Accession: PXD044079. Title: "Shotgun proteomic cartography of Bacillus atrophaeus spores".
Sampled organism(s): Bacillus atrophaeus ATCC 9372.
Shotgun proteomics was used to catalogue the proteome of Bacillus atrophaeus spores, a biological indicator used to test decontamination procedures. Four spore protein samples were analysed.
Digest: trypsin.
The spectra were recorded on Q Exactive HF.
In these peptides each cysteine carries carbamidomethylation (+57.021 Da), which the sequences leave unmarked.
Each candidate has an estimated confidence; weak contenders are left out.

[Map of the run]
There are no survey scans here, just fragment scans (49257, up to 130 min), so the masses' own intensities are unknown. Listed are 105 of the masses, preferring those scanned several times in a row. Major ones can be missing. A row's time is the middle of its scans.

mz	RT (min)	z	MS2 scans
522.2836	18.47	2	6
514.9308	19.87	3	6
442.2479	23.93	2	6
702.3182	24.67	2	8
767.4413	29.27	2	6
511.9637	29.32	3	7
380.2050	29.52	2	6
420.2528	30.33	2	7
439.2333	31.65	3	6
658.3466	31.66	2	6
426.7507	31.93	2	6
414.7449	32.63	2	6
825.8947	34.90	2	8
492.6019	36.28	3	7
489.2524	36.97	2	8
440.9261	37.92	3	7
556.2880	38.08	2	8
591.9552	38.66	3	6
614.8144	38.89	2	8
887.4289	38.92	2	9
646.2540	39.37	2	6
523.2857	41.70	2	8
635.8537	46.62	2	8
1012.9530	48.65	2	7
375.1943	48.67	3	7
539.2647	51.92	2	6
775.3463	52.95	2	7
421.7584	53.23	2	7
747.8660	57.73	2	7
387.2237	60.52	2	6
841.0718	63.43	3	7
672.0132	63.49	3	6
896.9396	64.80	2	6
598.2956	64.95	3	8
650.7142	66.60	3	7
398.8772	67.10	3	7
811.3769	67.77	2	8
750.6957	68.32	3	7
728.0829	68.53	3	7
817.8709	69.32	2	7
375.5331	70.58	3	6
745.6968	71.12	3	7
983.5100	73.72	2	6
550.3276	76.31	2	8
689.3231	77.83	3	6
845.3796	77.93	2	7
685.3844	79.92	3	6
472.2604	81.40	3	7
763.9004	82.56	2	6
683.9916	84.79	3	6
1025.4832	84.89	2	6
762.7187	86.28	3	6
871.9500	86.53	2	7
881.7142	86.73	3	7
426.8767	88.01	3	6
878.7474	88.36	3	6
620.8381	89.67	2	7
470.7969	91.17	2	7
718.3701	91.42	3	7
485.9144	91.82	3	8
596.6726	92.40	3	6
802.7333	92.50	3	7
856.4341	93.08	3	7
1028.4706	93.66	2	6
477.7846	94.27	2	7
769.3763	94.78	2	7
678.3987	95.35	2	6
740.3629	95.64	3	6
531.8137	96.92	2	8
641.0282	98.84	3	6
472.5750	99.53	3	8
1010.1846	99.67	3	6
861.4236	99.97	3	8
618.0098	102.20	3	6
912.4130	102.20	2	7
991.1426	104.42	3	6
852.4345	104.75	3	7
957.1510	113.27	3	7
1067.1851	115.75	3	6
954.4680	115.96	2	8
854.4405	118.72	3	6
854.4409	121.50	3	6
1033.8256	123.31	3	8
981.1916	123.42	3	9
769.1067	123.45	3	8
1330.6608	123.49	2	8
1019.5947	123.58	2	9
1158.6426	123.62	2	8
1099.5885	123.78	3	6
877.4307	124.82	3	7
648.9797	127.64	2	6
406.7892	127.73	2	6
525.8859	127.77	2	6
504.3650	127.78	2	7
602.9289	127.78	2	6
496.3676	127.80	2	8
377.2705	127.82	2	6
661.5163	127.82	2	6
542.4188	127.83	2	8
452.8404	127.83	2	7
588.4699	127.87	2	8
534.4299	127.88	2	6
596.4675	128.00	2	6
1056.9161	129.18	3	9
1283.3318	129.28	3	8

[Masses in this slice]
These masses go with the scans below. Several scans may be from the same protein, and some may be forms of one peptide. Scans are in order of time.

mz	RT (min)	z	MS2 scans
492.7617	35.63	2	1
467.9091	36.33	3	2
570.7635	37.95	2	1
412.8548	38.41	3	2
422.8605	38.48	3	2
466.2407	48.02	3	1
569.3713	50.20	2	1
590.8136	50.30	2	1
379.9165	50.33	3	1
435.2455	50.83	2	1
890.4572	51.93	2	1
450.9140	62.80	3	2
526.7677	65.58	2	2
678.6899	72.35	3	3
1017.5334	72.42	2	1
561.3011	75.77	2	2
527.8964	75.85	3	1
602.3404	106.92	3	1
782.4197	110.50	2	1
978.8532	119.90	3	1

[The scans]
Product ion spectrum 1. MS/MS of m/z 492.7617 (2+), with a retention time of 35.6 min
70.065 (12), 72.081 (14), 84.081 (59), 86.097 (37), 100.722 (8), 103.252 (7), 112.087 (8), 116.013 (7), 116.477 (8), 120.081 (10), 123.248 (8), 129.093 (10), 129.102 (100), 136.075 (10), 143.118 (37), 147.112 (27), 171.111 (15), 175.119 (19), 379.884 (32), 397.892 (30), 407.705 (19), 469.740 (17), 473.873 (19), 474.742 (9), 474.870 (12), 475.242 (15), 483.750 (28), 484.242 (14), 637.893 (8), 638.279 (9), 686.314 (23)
Top hit: no reliable match

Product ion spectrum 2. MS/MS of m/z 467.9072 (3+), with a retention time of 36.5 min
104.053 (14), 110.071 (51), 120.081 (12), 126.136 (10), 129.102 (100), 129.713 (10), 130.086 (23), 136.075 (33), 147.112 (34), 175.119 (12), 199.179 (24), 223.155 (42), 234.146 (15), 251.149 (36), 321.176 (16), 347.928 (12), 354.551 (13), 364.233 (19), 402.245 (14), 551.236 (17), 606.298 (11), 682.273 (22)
Top hit: HIIIDKMDDSSK (prob. 0.99)
From: YwhD family protein (BATR1942_16725, A0ABN3ZEA0)
Marked peaks: 104.053 imm M, 110.071 imm H, 129.102 y1-H2O, 130.086 y1-NH3, 147.112 y1, 223.155 a2, 234.146 y2, 251.149 b2, 321.176 y3, 364.233 b3, 682.273 y6

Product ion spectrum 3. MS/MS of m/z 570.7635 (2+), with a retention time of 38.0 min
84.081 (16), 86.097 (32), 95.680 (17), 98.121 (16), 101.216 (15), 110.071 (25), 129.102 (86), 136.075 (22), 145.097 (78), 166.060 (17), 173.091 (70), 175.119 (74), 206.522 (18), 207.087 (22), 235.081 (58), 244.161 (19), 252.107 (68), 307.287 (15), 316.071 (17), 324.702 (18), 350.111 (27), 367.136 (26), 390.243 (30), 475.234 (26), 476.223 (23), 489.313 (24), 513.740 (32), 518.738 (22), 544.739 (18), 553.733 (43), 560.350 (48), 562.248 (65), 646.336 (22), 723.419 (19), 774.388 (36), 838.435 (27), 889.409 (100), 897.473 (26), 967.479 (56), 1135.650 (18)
Top hit: NHDQGLWDR (prob. 0.99)
From: YwhD family protein (BATR1942_16725, A0ABN3ZEA0)
Marked peaks: 86.097 imm L/I, 110.071 imm H, 175.119 y1, 235.081 b2-NH3, 252.107 b2, 350.111 b3-NH3, 367.136 b3, 476.223 y3, 513.740 y8 2+, 562.248 precursor-NH3 2+, 646.336 y5, 774.388 y6, 889.409 y7

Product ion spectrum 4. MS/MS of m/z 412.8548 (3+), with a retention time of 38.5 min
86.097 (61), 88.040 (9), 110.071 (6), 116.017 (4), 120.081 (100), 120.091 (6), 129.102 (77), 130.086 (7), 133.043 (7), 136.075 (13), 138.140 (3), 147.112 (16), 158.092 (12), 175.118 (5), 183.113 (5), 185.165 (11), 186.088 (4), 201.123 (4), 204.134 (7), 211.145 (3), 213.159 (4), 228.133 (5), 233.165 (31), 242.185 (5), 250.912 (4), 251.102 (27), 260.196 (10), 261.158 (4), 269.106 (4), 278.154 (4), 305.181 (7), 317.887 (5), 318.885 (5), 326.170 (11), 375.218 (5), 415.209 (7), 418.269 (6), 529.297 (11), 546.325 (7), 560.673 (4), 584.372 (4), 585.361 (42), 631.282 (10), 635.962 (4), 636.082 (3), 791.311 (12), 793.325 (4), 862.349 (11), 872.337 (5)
Top hit: FLNACTDHMK (prob. 0.99)
From: Pyruvate oxidase (BATR1942_20900, A0ABN3ZHM6)
Marked peaks: 86.097 imm L/I, 88.040 imm D, 110.071 imm H, 120.081 imm F, 129.102 y1-H2O, 130.086 y1-NH3, 133.043 imm C(cam), 147.112 y1, 158.092 int NA-CO, 186.088 int NA, 228.133 int LN, 233.165 a2, 261.158 b2, 269.106 int HM, 278.154 y2, 415.209 y3, 631.282 y5, 791.311 y6, 862.349 y7

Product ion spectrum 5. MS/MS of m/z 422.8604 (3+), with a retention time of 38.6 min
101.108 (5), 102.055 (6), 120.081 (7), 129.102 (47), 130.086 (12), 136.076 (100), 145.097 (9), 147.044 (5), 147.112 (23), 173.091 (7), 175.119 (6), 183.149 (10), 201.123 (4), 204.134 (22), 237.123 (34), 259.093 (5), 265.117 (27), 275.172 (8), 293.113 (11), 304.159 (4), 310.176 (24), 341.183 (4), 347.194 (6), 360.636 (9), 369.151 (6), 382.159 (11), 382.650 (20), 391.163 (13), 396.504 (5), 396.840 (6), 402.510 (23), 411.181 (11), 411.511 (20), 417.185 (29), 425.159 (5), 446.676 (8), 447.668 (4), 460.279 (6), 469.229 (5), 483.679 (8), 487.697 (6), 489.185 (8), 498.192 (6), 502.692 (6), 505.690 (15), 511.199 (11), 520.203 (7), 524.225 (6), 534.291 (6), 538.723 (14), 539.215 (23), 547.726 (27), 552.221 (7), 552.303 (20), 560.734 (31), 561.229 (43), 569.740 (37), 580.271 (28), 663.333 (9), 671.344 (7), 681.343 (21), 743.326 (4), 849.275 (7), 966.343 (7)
Top hit: NSM[Oxidation]QDQSLEAK (prob. 0.55)
From: Primosomal protein DnaI (BATR1942_12270, A0ABM5M018), if the peptide is right
Marked peaks: 101.108 imm K, 102.055 imm E, 129.102 y1-H2O, 130.086 y1-NH3, 147.112 y1, 201.123 y2-NH3, 347.194 y3, 417.185 precursor-NH3 3+, 460.279 y4

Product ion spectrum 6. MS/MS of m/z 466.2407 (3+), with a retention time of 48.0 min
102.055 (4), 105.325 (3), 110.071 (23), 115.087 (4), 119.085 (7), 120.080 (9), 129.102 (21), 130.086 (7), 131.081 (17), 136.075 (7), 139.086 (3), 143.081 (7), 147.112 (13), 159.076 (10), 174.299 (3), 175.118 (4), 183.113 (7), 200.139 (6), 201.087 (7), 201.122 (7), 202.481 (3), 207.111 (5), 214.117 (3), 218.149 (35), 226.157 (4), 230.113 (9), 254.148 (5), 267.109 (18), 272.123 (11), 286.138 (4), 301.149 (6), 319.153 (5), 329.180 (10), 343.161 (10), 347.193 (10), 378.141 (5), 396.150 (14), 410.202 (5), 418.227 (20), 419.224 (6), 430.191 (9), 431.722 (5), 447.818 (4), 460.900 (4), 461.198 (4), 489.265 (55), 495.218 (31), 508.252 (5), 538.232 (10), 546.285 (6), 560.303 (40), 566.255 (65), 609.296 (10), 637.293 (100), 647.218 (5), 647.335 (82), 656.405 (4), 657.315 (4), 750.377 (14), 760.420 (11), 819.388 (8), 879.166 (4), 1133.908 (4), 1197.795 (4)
Top hit: HEEVAALSAAAEAK (prob. 0.99)
From: Pyruvate oxidase (BATR1942_20900, A0ABN3ZHM6)
Marked peaks: 102.055 imm E, 110.071 imm H, 115.087 int AA-CO, 129.102 y1-H2O, 130.086 y1-NH3, 131.081 int SA-CO, 143.081 int AA, 147.112 y1, 159.076 int SA, 200.139 y2-H2O, 201.087 int AE, 201.122 y2-NH3, 214.117 int AAA, 218.149 y2, 230.113 int SAA, 267.109 b2, 272.123 int AAE, 301.149 int SAAA, 319.153 b6 2+, 329.180 y3-H2O, 343.161 int AAAE, 347.193 y3, 378.141 b3-H2O, 396.150 b3, 410.202 b8-H2O 2+, 418.227 y4, 489.265 y5, 495.218 b4, 560.303 y6, 566.255 b5, 609.296 a6, 637.293 b6, 647.335 y7, 750.377 b7, 760.420 y8

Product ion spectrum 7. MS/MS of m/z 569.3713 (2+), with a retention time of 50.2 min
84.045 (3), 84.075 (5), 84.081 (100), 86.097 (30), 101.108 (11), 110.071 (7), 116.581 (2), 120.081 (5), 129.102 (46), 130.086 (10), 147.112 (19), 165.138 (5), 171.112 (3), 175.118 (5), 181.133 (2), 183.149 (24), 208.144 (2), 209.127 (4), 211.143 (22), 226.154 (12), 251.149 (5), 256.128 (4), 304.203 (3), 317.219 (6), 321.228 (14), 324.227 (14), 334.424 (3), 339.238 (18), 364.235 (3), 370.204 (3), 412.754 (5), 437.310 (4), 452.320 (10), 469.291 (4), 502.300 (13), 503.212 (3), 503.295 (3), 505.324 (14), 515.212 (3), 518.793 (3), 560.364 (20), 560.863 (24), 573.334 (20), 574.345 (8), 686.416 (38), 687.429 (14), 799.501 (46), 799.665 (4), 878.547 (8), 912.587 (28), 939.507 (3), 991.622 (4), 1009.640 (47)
Top hit: KPIILAGQGLK (prob. 0.99)
From: Pyruvate oxidase (BATR1942_20900, A0ABN3ZHM6)
Marked peaks: 84.045 imm Q-NH3, 84.081 imm K-NH3, 86.097 imm L/I, 101.108 a1, 129.102 y1-H2O, 130.086 y1-NH3, 147.112 y1, 171.112 int GL, 183.149 int PI-CO, 208.144 b2-H2O, 209.127 b2-NH3, 211.143 int PI, 226.154 b2, 317.219 y3, 321.228 b3-H2O, 324.227 int PII, 339.238 b3, 437.310 int PIIL, 452.320 b4, 502.300 y5, 505.324 y10 2+, 560.364 precursor-H2O 2+, 560.863 precursor-NH3 2+, 573.334 y6, 686.416 y7, 799.501 y8, 878.547 b9, 912.587 y9, 991.622 b10, 1009.640 y10

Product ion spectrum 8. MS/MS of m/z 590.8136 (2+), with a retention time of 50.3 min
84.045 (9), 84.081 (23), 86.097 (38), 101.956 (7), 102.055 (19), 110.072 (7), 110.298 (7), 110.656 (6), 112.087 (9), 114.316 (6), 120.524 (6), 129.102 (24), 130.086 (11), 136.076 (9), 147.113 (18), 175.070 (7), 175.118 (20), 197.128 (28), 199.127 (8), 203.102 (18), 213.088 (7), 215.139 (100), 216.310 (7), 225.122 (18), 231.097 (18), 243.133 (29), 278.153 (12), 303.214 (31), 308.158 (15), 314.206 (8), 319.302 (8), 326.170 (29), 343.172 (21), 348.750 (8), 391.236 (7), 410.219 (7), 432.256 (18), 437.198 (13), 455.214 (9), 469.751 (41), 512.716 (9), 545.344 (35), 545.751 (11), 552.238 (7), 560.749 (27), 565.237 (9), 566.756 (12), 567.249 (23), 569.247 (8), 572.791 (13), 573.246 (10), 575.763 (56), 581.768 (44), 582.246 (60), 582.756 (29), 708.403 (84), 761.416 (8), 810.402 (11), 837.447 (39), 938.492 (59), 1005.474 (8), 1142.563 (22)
Top hit: ELTEYIERK (prob. 0.99)
From: Pyruvate oxidase (BATR1942_20900, A0ABN3ZHM6)
Marked peaks: 84.045 imm E-H2O, 84.081 imm K-NH3, 86.097 imm L/I, 102.055 a1, 112.087 imm R-NH3, 129.102 y1-H2O, 130.086 y1-NH3, 136.076 imm Y, 147.113 y1, 203.102 int TE-CO, 213.088 int TE-H2O, 215.139 a2, 225.122 b2-H2O, 231.097 int TE, 243.133 b2, 303.214 y2, 326.170 b3-H2O, 410.219 y6-H2O 2+, 432.256 y3, 455.214 b4-H2O, 469.751 y7 2+, 545.344 y4, 708.403 y5, 837.447 y6, 938.492 y7

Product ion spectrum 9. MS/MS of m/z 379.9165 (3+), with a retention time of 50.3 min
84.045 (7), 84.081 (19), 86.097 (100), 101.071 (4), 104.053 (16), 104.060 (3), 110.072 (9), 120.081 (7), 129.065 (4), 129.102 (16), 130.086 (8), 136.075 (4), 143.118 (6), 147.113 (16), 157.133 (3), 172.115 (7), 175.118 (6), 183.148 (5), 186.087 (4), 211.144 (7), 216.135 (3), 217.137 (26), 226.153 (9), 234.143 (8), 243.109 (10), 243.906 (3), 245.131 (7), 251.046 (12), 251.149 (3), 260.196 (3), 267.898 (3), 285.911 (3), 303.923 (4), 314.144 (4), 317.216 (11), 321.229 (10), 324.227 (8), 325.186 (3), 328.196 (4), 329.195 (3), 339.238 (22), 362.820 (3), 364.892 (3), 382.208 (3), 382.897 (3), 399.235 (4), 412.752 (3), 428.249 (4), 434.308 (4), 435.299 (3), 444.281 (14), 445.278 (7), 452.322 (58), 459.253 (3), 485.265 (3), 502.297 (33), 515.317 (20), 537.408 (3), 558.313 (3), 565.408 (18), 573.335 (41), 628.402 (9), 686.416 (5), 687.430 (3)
The same neutral mass as scan 7, in a different charge state and at about the same time. The peaks in common include scan 7's b2, b3, b4, y1, y3, y5, y6 and y7.
Top hit: KPIILAGQGLK (prob. 0.99)
From: Pyruvate oxidase (BATR1942_20900, A0ABN3ZHM6)
Marked peaks: 84.045 imm Q-NH3, 84.081 imm K-NH3, 86.097 imm L/I, 101.071 imm Q, 129.065 int AG, 129.102 y1-H2O, 130.086 y1-NH3, 147.113 y1, 183.148 int PI-CO, 186.087 int GQ, 211.144 int PI, 226.153 b2, 243.109 int GQG, 260.196 y2, 314.144 int AGQG, 317.216 y3, 321.229 b3-H2O, 324.227 int PII, 339.238 b3, 428.249 y4-NH3, 434.308 b4-H2O, 435.299 b4-NH3, 445.278 y4, 452.322 b4, 485.265 y5-NH3, 502.297 y5, 537.408 a5, 565.408 b5, 573.335 y6, 686.416 y7

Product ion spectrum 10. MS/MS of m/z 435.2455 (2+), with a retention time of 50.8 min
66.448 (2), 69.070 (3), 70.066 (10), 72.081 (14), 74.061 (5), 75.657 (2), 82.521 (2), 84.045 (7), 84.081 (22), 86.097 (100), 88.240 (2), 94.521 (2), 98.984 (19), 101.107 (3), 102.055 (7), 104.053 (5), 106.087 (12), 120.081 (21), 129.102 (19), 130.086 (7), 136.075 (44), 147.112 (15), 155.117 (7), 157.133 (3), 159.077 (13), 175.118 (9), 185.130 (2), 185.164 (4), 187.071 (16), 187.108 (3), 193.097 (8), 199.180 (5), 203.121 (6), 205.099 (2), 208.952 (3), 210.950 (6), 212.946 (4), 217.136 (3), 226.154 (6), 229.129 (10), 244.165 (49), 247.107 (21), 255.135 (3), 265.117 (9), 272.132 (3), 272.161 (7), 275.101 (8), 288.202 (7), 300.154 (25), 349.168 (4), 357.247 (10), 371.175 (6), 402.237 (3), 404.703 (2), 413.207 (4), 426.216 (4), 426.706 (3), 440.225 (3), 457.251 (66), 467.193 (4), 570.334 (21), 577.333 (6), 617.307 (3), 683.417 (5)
Top hit: DAILPGQR (prob. 0.98)
From: Adenine phosphoribosyltransferase (apt, A0ABM5LZE5)
Marked peaks: 70.066 imm P, 84.045 imm Q-NH3, 86.097 imm L/I, 157.133 int AI-CO, 159.077 a2, 175.118 y1, 185.130 int AI, 187.071 b2, 229.129 y4 2+, 272.161 a3, 300.154 b3, 440.225 y4-NH3, 457.251 y4, 570.334 y5, 683.417 y6

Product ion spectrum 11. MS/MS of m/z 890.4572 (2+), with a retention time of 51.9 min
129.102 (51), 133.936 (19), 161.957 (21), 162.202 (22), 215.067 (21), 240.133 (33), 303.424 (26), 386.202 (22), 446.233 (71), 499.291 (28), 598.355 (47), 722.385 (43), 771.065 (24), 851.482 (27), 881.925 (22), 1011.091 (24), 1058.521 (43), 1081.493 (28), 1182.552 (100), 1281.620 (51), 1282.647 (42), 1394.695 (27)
Top hit: KEQLVTCAQYINNAK (prob. 0.90)
From: Pyruvate oxidase (BATR1942_20900, A0ABN3ZHM6)
Marked peaks: 129.102 y1-H2O, 240.133 b2-H2O, 386.202 b3, 446.233 y4, 499.291 b4, 598.355 b5, 722.385 y6, 1058.521 b9, 1081.493 y9, 1182.552 y10, 1281.620 y11, 1394.695 y12

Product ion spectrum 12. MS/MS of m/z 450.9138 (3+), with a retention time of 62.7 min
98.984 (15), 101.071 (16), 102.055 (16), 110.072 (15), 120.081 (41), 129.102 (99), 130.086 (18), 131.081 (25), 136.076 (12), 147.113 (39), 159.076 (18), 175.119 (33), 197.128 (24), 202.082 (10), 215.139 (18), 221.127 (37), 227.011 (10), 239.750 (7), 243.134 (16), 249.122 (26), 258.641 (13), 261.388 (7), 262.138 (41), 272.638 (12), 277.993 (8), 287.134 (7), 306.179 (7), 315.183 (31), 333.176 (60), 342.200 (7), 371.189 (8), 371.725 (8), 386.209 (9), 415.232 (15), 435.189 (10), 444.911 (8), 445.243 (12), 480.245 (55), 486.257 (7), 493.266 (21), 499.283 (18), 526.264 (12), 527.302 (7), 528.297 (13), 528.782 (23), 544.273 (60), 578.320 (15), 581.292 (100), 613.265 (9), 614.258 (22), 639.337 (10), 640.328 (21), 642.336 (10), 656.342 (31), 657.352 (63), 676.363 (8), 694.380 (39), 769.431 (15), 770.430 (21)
Top hit: SAKQELLTFADK (prob. 0.99)
From: Pyruvate oxidase (BATR1942_20900, A0ABN3ZHM6)
Marked peaks: 101.071 imm Q, 102.055 imm E, 120.081 imm F, 129.102 y1-H2O, 130.086 y1-NH3, 131.081 a2, 147.113 y1, 159.076 b2, 197.128 int LT-H2O, 215.139 int LT, 221.127 int TF-CO, 243.134 int EL, 249.122 int TF, 262.138 y2, 272.638 b5 2+, 333.176 y3, 371.189 int QEL, 415.232 b4, 435.189 int TFAD, 444.911 precursor-H2O 3+, 445.243 precursor-NH3 3+, 480.245 y4, 499.283 int KQEL, 526.264 b5-H2O, 544.273 b5, 581.292 y5, 639.337 b6-H2O, 640.328 b6-NH3, 657.352 b6, 676.363 y6-H2O, 694.380 y6, 770.430 b7

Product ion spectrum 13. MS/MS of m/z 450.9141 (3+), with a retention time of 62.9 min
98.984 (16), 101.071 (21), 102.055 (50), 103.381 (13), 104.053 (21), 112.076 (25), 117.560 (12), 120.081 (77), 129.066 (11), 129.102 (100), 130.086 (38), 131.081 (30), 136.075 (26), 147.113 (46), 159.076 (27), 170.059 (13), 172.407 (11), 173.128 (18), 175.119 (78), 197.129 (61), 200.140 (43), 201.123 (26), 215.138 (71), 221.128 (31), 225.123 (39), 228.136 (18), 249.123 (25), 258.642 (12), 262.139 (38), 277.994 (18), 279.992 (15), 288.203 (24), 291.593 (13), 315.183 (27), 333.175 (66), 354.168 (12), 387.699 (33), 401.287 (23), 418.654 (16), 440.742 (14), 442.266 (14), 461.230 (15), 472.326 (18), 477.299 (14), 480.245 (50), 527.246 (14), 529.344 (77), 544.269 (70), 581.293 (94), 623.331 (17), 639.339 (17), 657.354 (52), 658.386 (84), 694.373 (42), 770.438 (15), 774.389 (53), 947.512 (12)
Same precursor as scan 12 and at about the same time. Recurring here: that scan's b6, b7, y1, y2, y3, y4, y5 and y6.
Top hit: SAKQELLTFADK (prob. 0.99)
From: Pyruvate oxidase (BATR1942_20900, A0ABN3ZHM6)
Marked peaks: 101.071 imm Q, 102.055 imm E, 120.081 imm F, 129.102 y1-H2O, 130.086 y1-NH3, 131.081 a2, 147.113 y1, 159.076 b2, 262.139 y2, 333.175 y3, 480.245 y4, 527.246 b5-NH3, 544.269 b5, 581.293 y5, 639.339 b6-H2O, 657.354 b6, 694.373 y6, 770.438 b7

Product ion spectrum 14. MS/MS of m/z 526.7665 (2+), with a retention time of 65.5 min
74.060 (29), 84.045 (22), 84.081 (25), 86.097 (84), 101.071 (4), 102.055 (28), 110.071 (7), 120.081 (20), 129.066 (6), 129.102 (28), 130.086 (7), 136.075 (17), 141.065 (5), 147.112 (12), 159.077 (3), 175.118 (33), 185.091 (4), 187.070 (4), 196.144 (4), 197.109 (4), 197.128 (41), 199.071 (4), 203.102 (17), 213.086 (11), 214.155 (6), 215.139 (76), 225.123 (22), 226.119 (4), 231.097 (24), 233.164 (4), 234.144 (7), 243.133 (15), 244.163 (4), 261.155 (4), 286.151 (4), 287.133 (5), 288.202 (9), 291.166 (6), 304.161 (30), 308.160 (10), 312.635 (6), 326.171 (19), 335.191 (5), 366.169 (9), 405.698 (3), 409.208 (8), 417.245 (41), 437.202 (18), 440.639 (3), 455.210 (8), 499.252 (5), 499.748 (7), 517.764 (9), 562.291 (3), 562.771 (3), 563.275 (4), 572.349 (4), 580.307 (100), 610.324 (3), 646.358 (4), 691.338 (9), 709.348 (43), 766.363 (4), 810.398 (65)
Relative to scan 8, this peptide measures about 128.09 Da lighter. Recurring here: that scan's b2. Shifted by that mass: that scan's y2 to 175.118 (y1 here), y3 to 304.161 (y2 here), y4 to 417.245 (y3 here), y5 to 580.307 (y4 here), y6 to 709.348 (y5 here).
Top hit: ELTEYIER (prob. 0.99)
From: Pyruvate oxidase (BATR1942_20900, A0ABN3ZHM6)
Marked peaks: 74.060 imm T, 84.045 imm E-H2O, 86.097 imm L/I, 102.055 a1, 136.075 imm Y, 175.118 y1, 203.102 int TE-CO, 213.086 int TE-H2O, 215.139 a2, 225.123 b2-H2O, 231.097 int TE, 243.133 b2, 286.151 y2-H2O, 287.133 y2-NH3, 304.161 y2, 326.171 b3-H2O, 405.698 y6 2+, 417.245 y3, 455.210 b4-H2O, 517.764 precursor-H2O 2+, 563.275 y4-NH3, 580.307 y4, 691.338 y5-H2O, 709.348 y5, 810.398 y6

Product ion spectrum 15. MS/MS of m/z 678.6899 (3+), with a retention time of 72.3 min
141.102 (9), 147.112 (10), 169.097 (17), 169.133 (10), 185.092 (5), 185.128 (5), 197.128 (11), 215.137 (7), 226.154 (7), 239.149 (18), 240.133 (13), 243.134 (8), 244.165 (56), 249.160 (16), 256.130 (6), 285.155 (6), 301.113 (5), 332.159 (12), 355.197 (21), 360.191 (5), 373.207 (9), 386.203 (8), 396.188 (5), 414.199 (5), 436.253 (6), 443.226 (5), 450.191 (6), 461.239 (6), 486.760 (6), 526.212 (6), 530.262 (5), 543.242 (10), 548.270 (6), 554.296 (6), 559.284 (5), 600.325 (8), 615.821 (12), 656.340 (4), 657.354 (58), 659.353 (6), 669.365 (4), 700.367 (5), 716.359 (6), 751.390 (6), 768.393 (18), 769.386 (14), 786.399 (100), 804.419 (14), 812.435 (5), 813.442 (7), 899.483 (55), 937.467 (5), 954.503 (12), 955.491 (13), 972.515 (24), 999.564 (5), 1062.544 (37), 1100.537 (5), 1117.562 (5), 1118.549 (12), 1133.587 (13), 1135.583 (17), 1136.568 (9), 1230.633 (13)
Top hit: QKPVYTSPAYIEGNIEPK (prob. 0.99)
From: Pyruvate oxidase (BATR1942_20900, A0ABN3ZHM6)
Marked peaks: 147.112 y1, 169.097 b3-NH3 2+, 169.133 int PV-CO, 185.092 int SP, 197.128 int PV, 215.137 int IE-CO, 226.154 y2-H2O, 239.149 b2-H2O, 240.133 b2-NH3, 243.134 int IE, 244.165 y2, 256.130 int SPA, 285.155 int GNI, 301.113 int EGN, 332.159 int PAY, 355.197 y3-H2O, 360.191 int PVY, 373.207 y3, 414.199 int IEGN, 436.253 b4-NH3, 461.239 int PVYT, 486.760 b9 2+, 548.270 int PVYTS, 559.284 b10-H2O 2+, 615.821 y11 2+, 657.354 y6, 700.367 b6-NH3, 768.393 y7-H2O, 786.399 y7, 804.419 b7, 899.483 y8, 954.503 b9-H2O, 955.491 b9-NH3, 972.515 b9, 1062.544 y9, 1117.562 b10-H2O, 1118.549 b10-NH3, 1133.587 y10, 1135.583 b10, 1230.633 y11

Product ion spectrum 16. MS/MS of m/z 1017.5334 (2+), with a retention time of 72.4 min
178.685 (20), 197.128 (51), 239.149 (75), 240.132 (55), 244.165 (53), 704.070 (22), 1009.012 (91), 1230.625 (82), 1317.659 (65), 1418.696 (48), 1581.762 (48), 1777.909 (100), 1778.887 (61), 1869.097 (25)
Top hit: QKPVYTSPAYIEGNIEPK (prob. 0.90)
From: Pyruvate oxidase (BATR1942_20900, A0ABN3ZHM6)
Marked peaks: 197.128 int PV, 239.149 b2-H2O, 240.132 b2-NH3, 244.165 y2, 1009.012 precursor-NH3 2+, 1230.625 y11, 1317.659 y12, 1418.696 y13, 1581.762 y14, 1777.909 y16

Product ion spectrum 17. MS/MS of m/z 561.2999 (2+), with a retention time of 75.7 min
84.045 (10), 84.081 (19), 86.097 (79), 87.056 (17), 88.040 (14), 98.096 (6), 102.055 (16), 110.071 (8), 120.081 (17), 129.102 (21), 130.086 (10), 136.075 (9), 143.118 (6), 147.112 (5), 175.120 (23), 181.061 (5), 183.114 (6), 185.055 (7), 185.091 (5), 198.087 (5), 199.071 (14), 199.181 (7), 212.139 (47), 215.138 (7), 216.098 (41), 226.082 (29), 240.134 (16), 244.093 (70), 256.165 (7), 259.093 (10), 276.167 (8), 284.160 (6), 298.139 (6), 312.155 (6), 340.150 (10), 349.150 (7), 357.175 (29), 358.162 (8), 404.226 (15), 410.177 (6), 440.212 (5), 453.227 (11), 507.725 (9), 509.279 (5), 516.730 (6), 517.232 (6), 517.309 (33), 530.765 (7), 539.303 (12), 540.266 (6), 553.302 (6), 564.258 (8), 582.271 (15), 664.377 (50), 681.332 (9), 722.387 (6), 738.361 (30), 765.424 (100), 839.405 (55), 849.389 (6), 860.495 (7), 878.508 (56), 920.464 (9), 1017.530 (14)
Top hit: NELTFIQTR (prob. 0.99)
From: Pyruvate oxidase (BATR1942_20900, A0ABN3ZHM6)
Marked peaks: 84.045 imm E-H2O, 86.097 imm L/I, 87.056 a1, 102.055 imm E, 120.081 imm F, 175.120 y1, 215.138 int LT, 216.098 a2, 226.082 b2-H2O, 244.093 b2, 276.167 y2, 340.150 b3-NH3, 357.175 b3, 404.226 y3, 440.212 b4-H2O, 517.309 y4, 664.377 y5, 765.424 y6, 860.495 y7-H2O, 878.508 y7

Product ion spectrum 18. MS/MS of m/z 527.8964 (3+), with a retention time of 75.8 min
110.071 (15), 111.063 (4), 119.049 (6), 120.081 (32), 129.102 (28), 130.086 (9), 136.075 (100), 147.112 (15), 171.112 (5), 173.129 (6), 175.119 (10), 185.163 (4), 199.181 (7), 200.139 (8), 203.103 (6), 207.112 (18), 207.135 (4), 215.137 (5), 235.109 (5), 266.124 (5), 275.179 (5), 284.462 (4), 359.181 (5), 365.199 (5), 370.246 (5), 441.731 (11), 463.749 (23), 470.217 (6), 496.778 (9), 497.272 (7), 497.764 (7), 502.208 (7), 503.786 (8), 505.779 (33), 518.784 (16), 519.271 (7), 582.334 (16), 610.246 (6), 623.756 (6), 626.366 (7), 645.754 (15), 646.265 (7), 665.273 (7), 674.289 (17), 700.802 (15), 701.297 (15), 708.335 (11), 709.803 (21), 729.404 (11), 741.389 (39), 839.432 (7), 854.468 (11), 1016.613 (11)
Top hit: YATDQIVEYANEK with a calcium ion in place of two protons (+37.947 Da); the site is not settled (prob. 0.40)
From: Adenine phosphoribosyltransferase (apt, A0ABM5LZE5), if the peptide is right
Marked peaks: 129.102 y1-H2O, 130.086 y1-NH3, 136.075 imm Y, 147.112 y1, 207.112 a2, 235.109 b2, 623.756 y10 2+, 665.273 y11-H2O 2+, 674.289 y11 2+, 700.802 y12-H2O 2+, 701.297 y12-NH3 2+, 709.803 y12 2+

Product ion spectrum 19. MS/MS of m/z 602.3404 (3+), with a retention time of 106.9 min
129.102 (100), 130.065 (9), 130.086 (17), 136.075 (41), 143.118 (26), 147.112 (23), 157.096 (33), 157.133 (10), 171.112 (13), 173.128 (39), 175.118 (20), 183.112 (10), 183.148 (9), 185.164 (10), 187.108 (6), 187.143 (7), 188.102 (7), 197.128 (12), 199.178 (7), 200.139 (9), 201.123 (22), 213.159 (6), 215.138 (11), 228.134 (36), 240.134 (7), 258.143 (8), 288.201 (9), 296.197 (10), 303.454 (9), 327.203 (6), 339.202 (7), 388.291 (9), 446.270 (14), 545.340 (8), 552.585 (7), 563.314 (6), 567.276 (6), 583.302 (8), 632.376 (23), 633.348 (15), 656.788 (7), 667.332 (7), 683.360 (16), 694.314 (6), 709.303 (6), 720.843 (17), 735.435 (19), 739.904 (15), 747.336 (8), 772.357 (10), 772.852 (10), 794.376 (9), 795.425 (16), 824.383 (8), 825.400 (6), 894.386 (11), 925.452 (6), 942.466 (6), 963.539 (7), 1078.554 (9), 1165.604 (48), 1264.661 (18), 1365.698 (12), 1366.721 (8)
Top hit: GVAVLTVSDDLFAEKIK (prob. 0.99)
From: Pyruvate oxidase (BATR1942_20900, A0ABN3ZHM6)
Marked peaks: 129.102 a2, 130.086 y1-NH3, 147.112 y1, 157.096 b2, 200.139 a3, 228.134 b3, 327.203 b4, 388.291 y3, 583.302 y10 2+, 683.360 y12 2+, 735.435 y6, 739.904 y13 2+, 963.539 y8, 1078.554 y9, 1165.604 y10, 1264.661 y11, 1365.698 y12

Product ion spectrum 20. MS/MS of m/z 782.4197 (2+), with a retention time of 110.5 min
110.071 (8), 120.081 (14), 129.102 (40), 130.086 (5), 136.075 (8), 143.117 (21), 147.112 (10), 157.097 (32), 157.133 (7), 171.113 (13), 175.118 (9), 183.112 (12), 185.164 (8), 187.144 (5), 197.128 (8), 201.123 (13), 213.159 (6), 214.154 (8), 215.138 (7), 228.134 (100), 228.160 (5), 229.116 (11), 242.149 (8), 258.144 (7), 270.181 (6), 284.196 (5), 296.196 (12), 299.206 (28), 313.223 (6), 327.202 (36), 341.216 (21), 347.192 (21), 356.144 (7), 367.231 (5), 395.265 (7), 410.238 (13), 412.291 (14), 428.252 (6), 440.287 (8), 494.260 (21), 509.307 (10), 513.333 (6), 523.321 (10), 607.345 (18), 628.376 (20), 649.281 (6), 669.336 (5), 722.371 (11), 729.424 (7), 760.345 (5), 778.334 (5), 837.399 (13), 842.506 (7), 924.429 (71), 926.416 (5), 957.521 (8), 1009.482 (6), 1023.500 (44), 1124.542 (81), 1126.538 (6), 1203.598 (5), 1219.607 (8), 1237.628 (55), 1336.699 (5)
Relative to scan 19, this peptide measures about 241.17 Da lighter. Shared peaks include that scan's b2, b3, b4 and y1. Shifted by that mass: scan 19's y6 to 494.260 (y4 here), y8 to 722.371 (y6 here), y9 to 837.399 (y7 here), y10 to 924.429 (y8 here), y11 to 1023.500 (y9 here).
Top hit: GVAVLTVSDDLFAEK (prob. 0.99)
From: Pyruvate oxidase (BATR1942_20900, A0ABN3ZHM6)
Marked peaks: 120.081 imm F, 129.102 a2, 130.086 y1-NH3, 143.117 int VA-CO, 147.112 y1, 157.097 b2, 171.113 int VA, 183.112 int TV-H2O, 185.164 int VL-CO, 187.144 int LT-CO, 197.128 int LT-H2O, 201.123 int TV, 213.159 int VL, 215.138 int LT, 228.134 b3, 229.116 int DL, 258.144 y2-H2O, 270.181 int VAV, 284.196 int AVL, 299.206 a4, 327.202 b4, 347.192 y3, 412.291 a5, 440.287 b5, 494.260 y4, 523.321 b6-H2O, 607.345 y5, 722.371 y6, 837.399 y7, 924.429 y8, 1023.500 y9, 1124.542 y10, 1237.628 y11, 1336.699 y12

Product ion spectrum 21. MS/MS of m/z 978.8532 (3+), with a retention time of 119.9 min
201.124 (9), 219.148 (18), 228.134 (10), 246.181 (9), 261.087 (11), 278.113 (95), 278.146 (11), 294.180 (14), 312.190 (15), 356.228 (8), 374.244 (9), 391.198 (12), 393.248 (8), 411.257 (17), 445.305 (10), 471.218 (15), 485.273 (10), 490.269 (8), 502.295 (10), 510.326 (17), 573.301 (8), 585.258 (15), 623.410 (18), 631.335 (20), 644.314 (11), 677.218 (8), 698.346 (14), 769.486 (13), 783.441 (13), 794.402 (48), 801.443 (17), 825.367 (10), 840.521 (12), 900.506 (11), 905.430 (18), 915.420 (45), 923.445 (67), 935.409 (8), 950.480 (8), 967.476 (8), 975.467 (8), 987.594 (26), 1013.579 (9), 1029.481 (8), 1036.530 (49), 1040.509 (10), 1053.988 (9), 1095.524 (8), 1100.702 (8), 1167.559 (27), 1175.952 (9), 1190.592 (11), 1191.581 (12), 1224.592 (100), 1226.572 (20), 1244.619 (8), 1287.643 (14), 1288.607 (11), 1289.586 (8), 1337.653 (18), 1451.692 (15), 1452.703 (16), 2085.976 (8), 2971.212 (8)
Top hit: YNLPITVVILNNENLGMIEYEQQVK (prob. 0.90)
From: Pyruvate oxidase (BATR1942_20900, A0ABN3ZHM6)
Marked peaks: 201.124 int TV, 228.134 int NL, 246.181 y2, 261.087 b2-NH3, 278.113 b2, 294.180 int PIT-H2O, 312.190 int PIT, 356.228 y3-H2O, 374.244 y3, 391.198 b3, 411.257 int PITV, 471.218 b4-NH3, 485.273 y4-NH3, 502.295 y4, 510.326 int PITVV, 623.410 int PITVVI, 631.335 y5, 783.441 b7-H2O, 794.402 y6, 801.443 b7, 900.506 b8, 905.430 y7-H2O, 923.445 y7, 1036.530 y8, 1167.559 y9, 1224.592 y10, 1337.653 y11, 1451.692 y12, 1452.703 y12 M+1

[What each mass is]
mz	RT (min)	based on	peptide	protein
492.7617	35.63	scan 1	unknown	-
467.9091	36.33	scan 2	HIIIDKMDDSSK	YwhD family protein (A0ABN3ZEA0)
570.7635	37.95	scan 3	NHDQGLWDR	YwhD family protein (A0ABN3ZEA0)
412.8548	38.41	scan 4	FLNACTDHMK	Pyruvate oxidase (A0ABN3ZHM6)
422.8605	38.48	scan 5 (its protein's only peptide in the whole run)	NSM[Oxidation]QDQSLEAK (uncertain)	Primosomal protein DnaI (A0ABM5M018), if the peptide is right (rests on one peptide)
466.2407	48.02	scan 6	HEEVAALSAAAEAK	Pyruvate oxidase (A0ABN3ZHM6)
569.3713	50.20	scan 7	KPIILAGQGLK	Pyruvate oxidase (A0ABN3ZHM6)
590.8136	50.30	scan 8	ELTEYIERK	Pyruvate oxidase (A0ABN3ZHM6)
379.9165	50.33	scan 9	KPIILAGQGLK	Pyruvate oxidase (A0ABN3ZHM6)
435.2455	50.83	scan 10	DAILPGQR	apt
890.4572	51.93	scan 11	KEQLVTCAQYINNAK	Pyruvate oxidase (A0ABN3ZHM6)
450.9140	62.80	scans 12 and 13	SAKQELLTFADK	Pyruvate oxidase (A0ABN3ZHM6)
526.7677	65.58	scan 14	ELTEYIER	Pyruvate oxidase (A0ABN3ZHM6)
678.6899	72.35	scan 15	QKPVYTSPAYIEGNIEPK	Pyruvate oxidase (A0ABN3ZHM6)
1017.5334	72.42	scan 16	QKPVYTSPAYIEGNIEPK	Pyruvate oxidase (A0ABN3ZHM6)
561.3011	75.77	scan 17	NELTFIQTR	Pyruvate oxidase (A0ABN3ZHM6)
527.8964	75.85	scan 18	YATDQIVEYANEK, carrying a calcium ion in place of two protons (+37.947 Da) at an undetermined site (only a guess)	apt, if the peptide is right
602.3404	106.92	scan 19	GVAVLTVSDDLFAEKIK	Pyruvate oxidase (A0ABN3ZHM6)
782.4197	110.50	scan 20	GVAVLTVSDDLFAEK	Pyruvate oxidase (A0ABN3ZHM6)
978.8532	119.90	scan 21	YNLPITVVILNNENLGMIEYEQQVK	Pyruvate oxidase (A0ABN3ZHM6)

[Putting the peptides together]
- Scans 2 and 3: 2 peptides of YwhD family protein (BATR1942_16725, A0ABN3ZEA0). These scans cover residues 131-142 and 151-159 of its 173 residues.
- Scans 4, 6, 7, 8, 9, 11, 12, 13, 14, 15, 16, 17, 19, 20 and 21: 12 peptides of Pyruvate oxidase (BATR1942_20900, A0ABN3ZHM6). These scans cover residues 42-64, 155-227, 320-328, 333-342 and 450-474 of its 573 residues.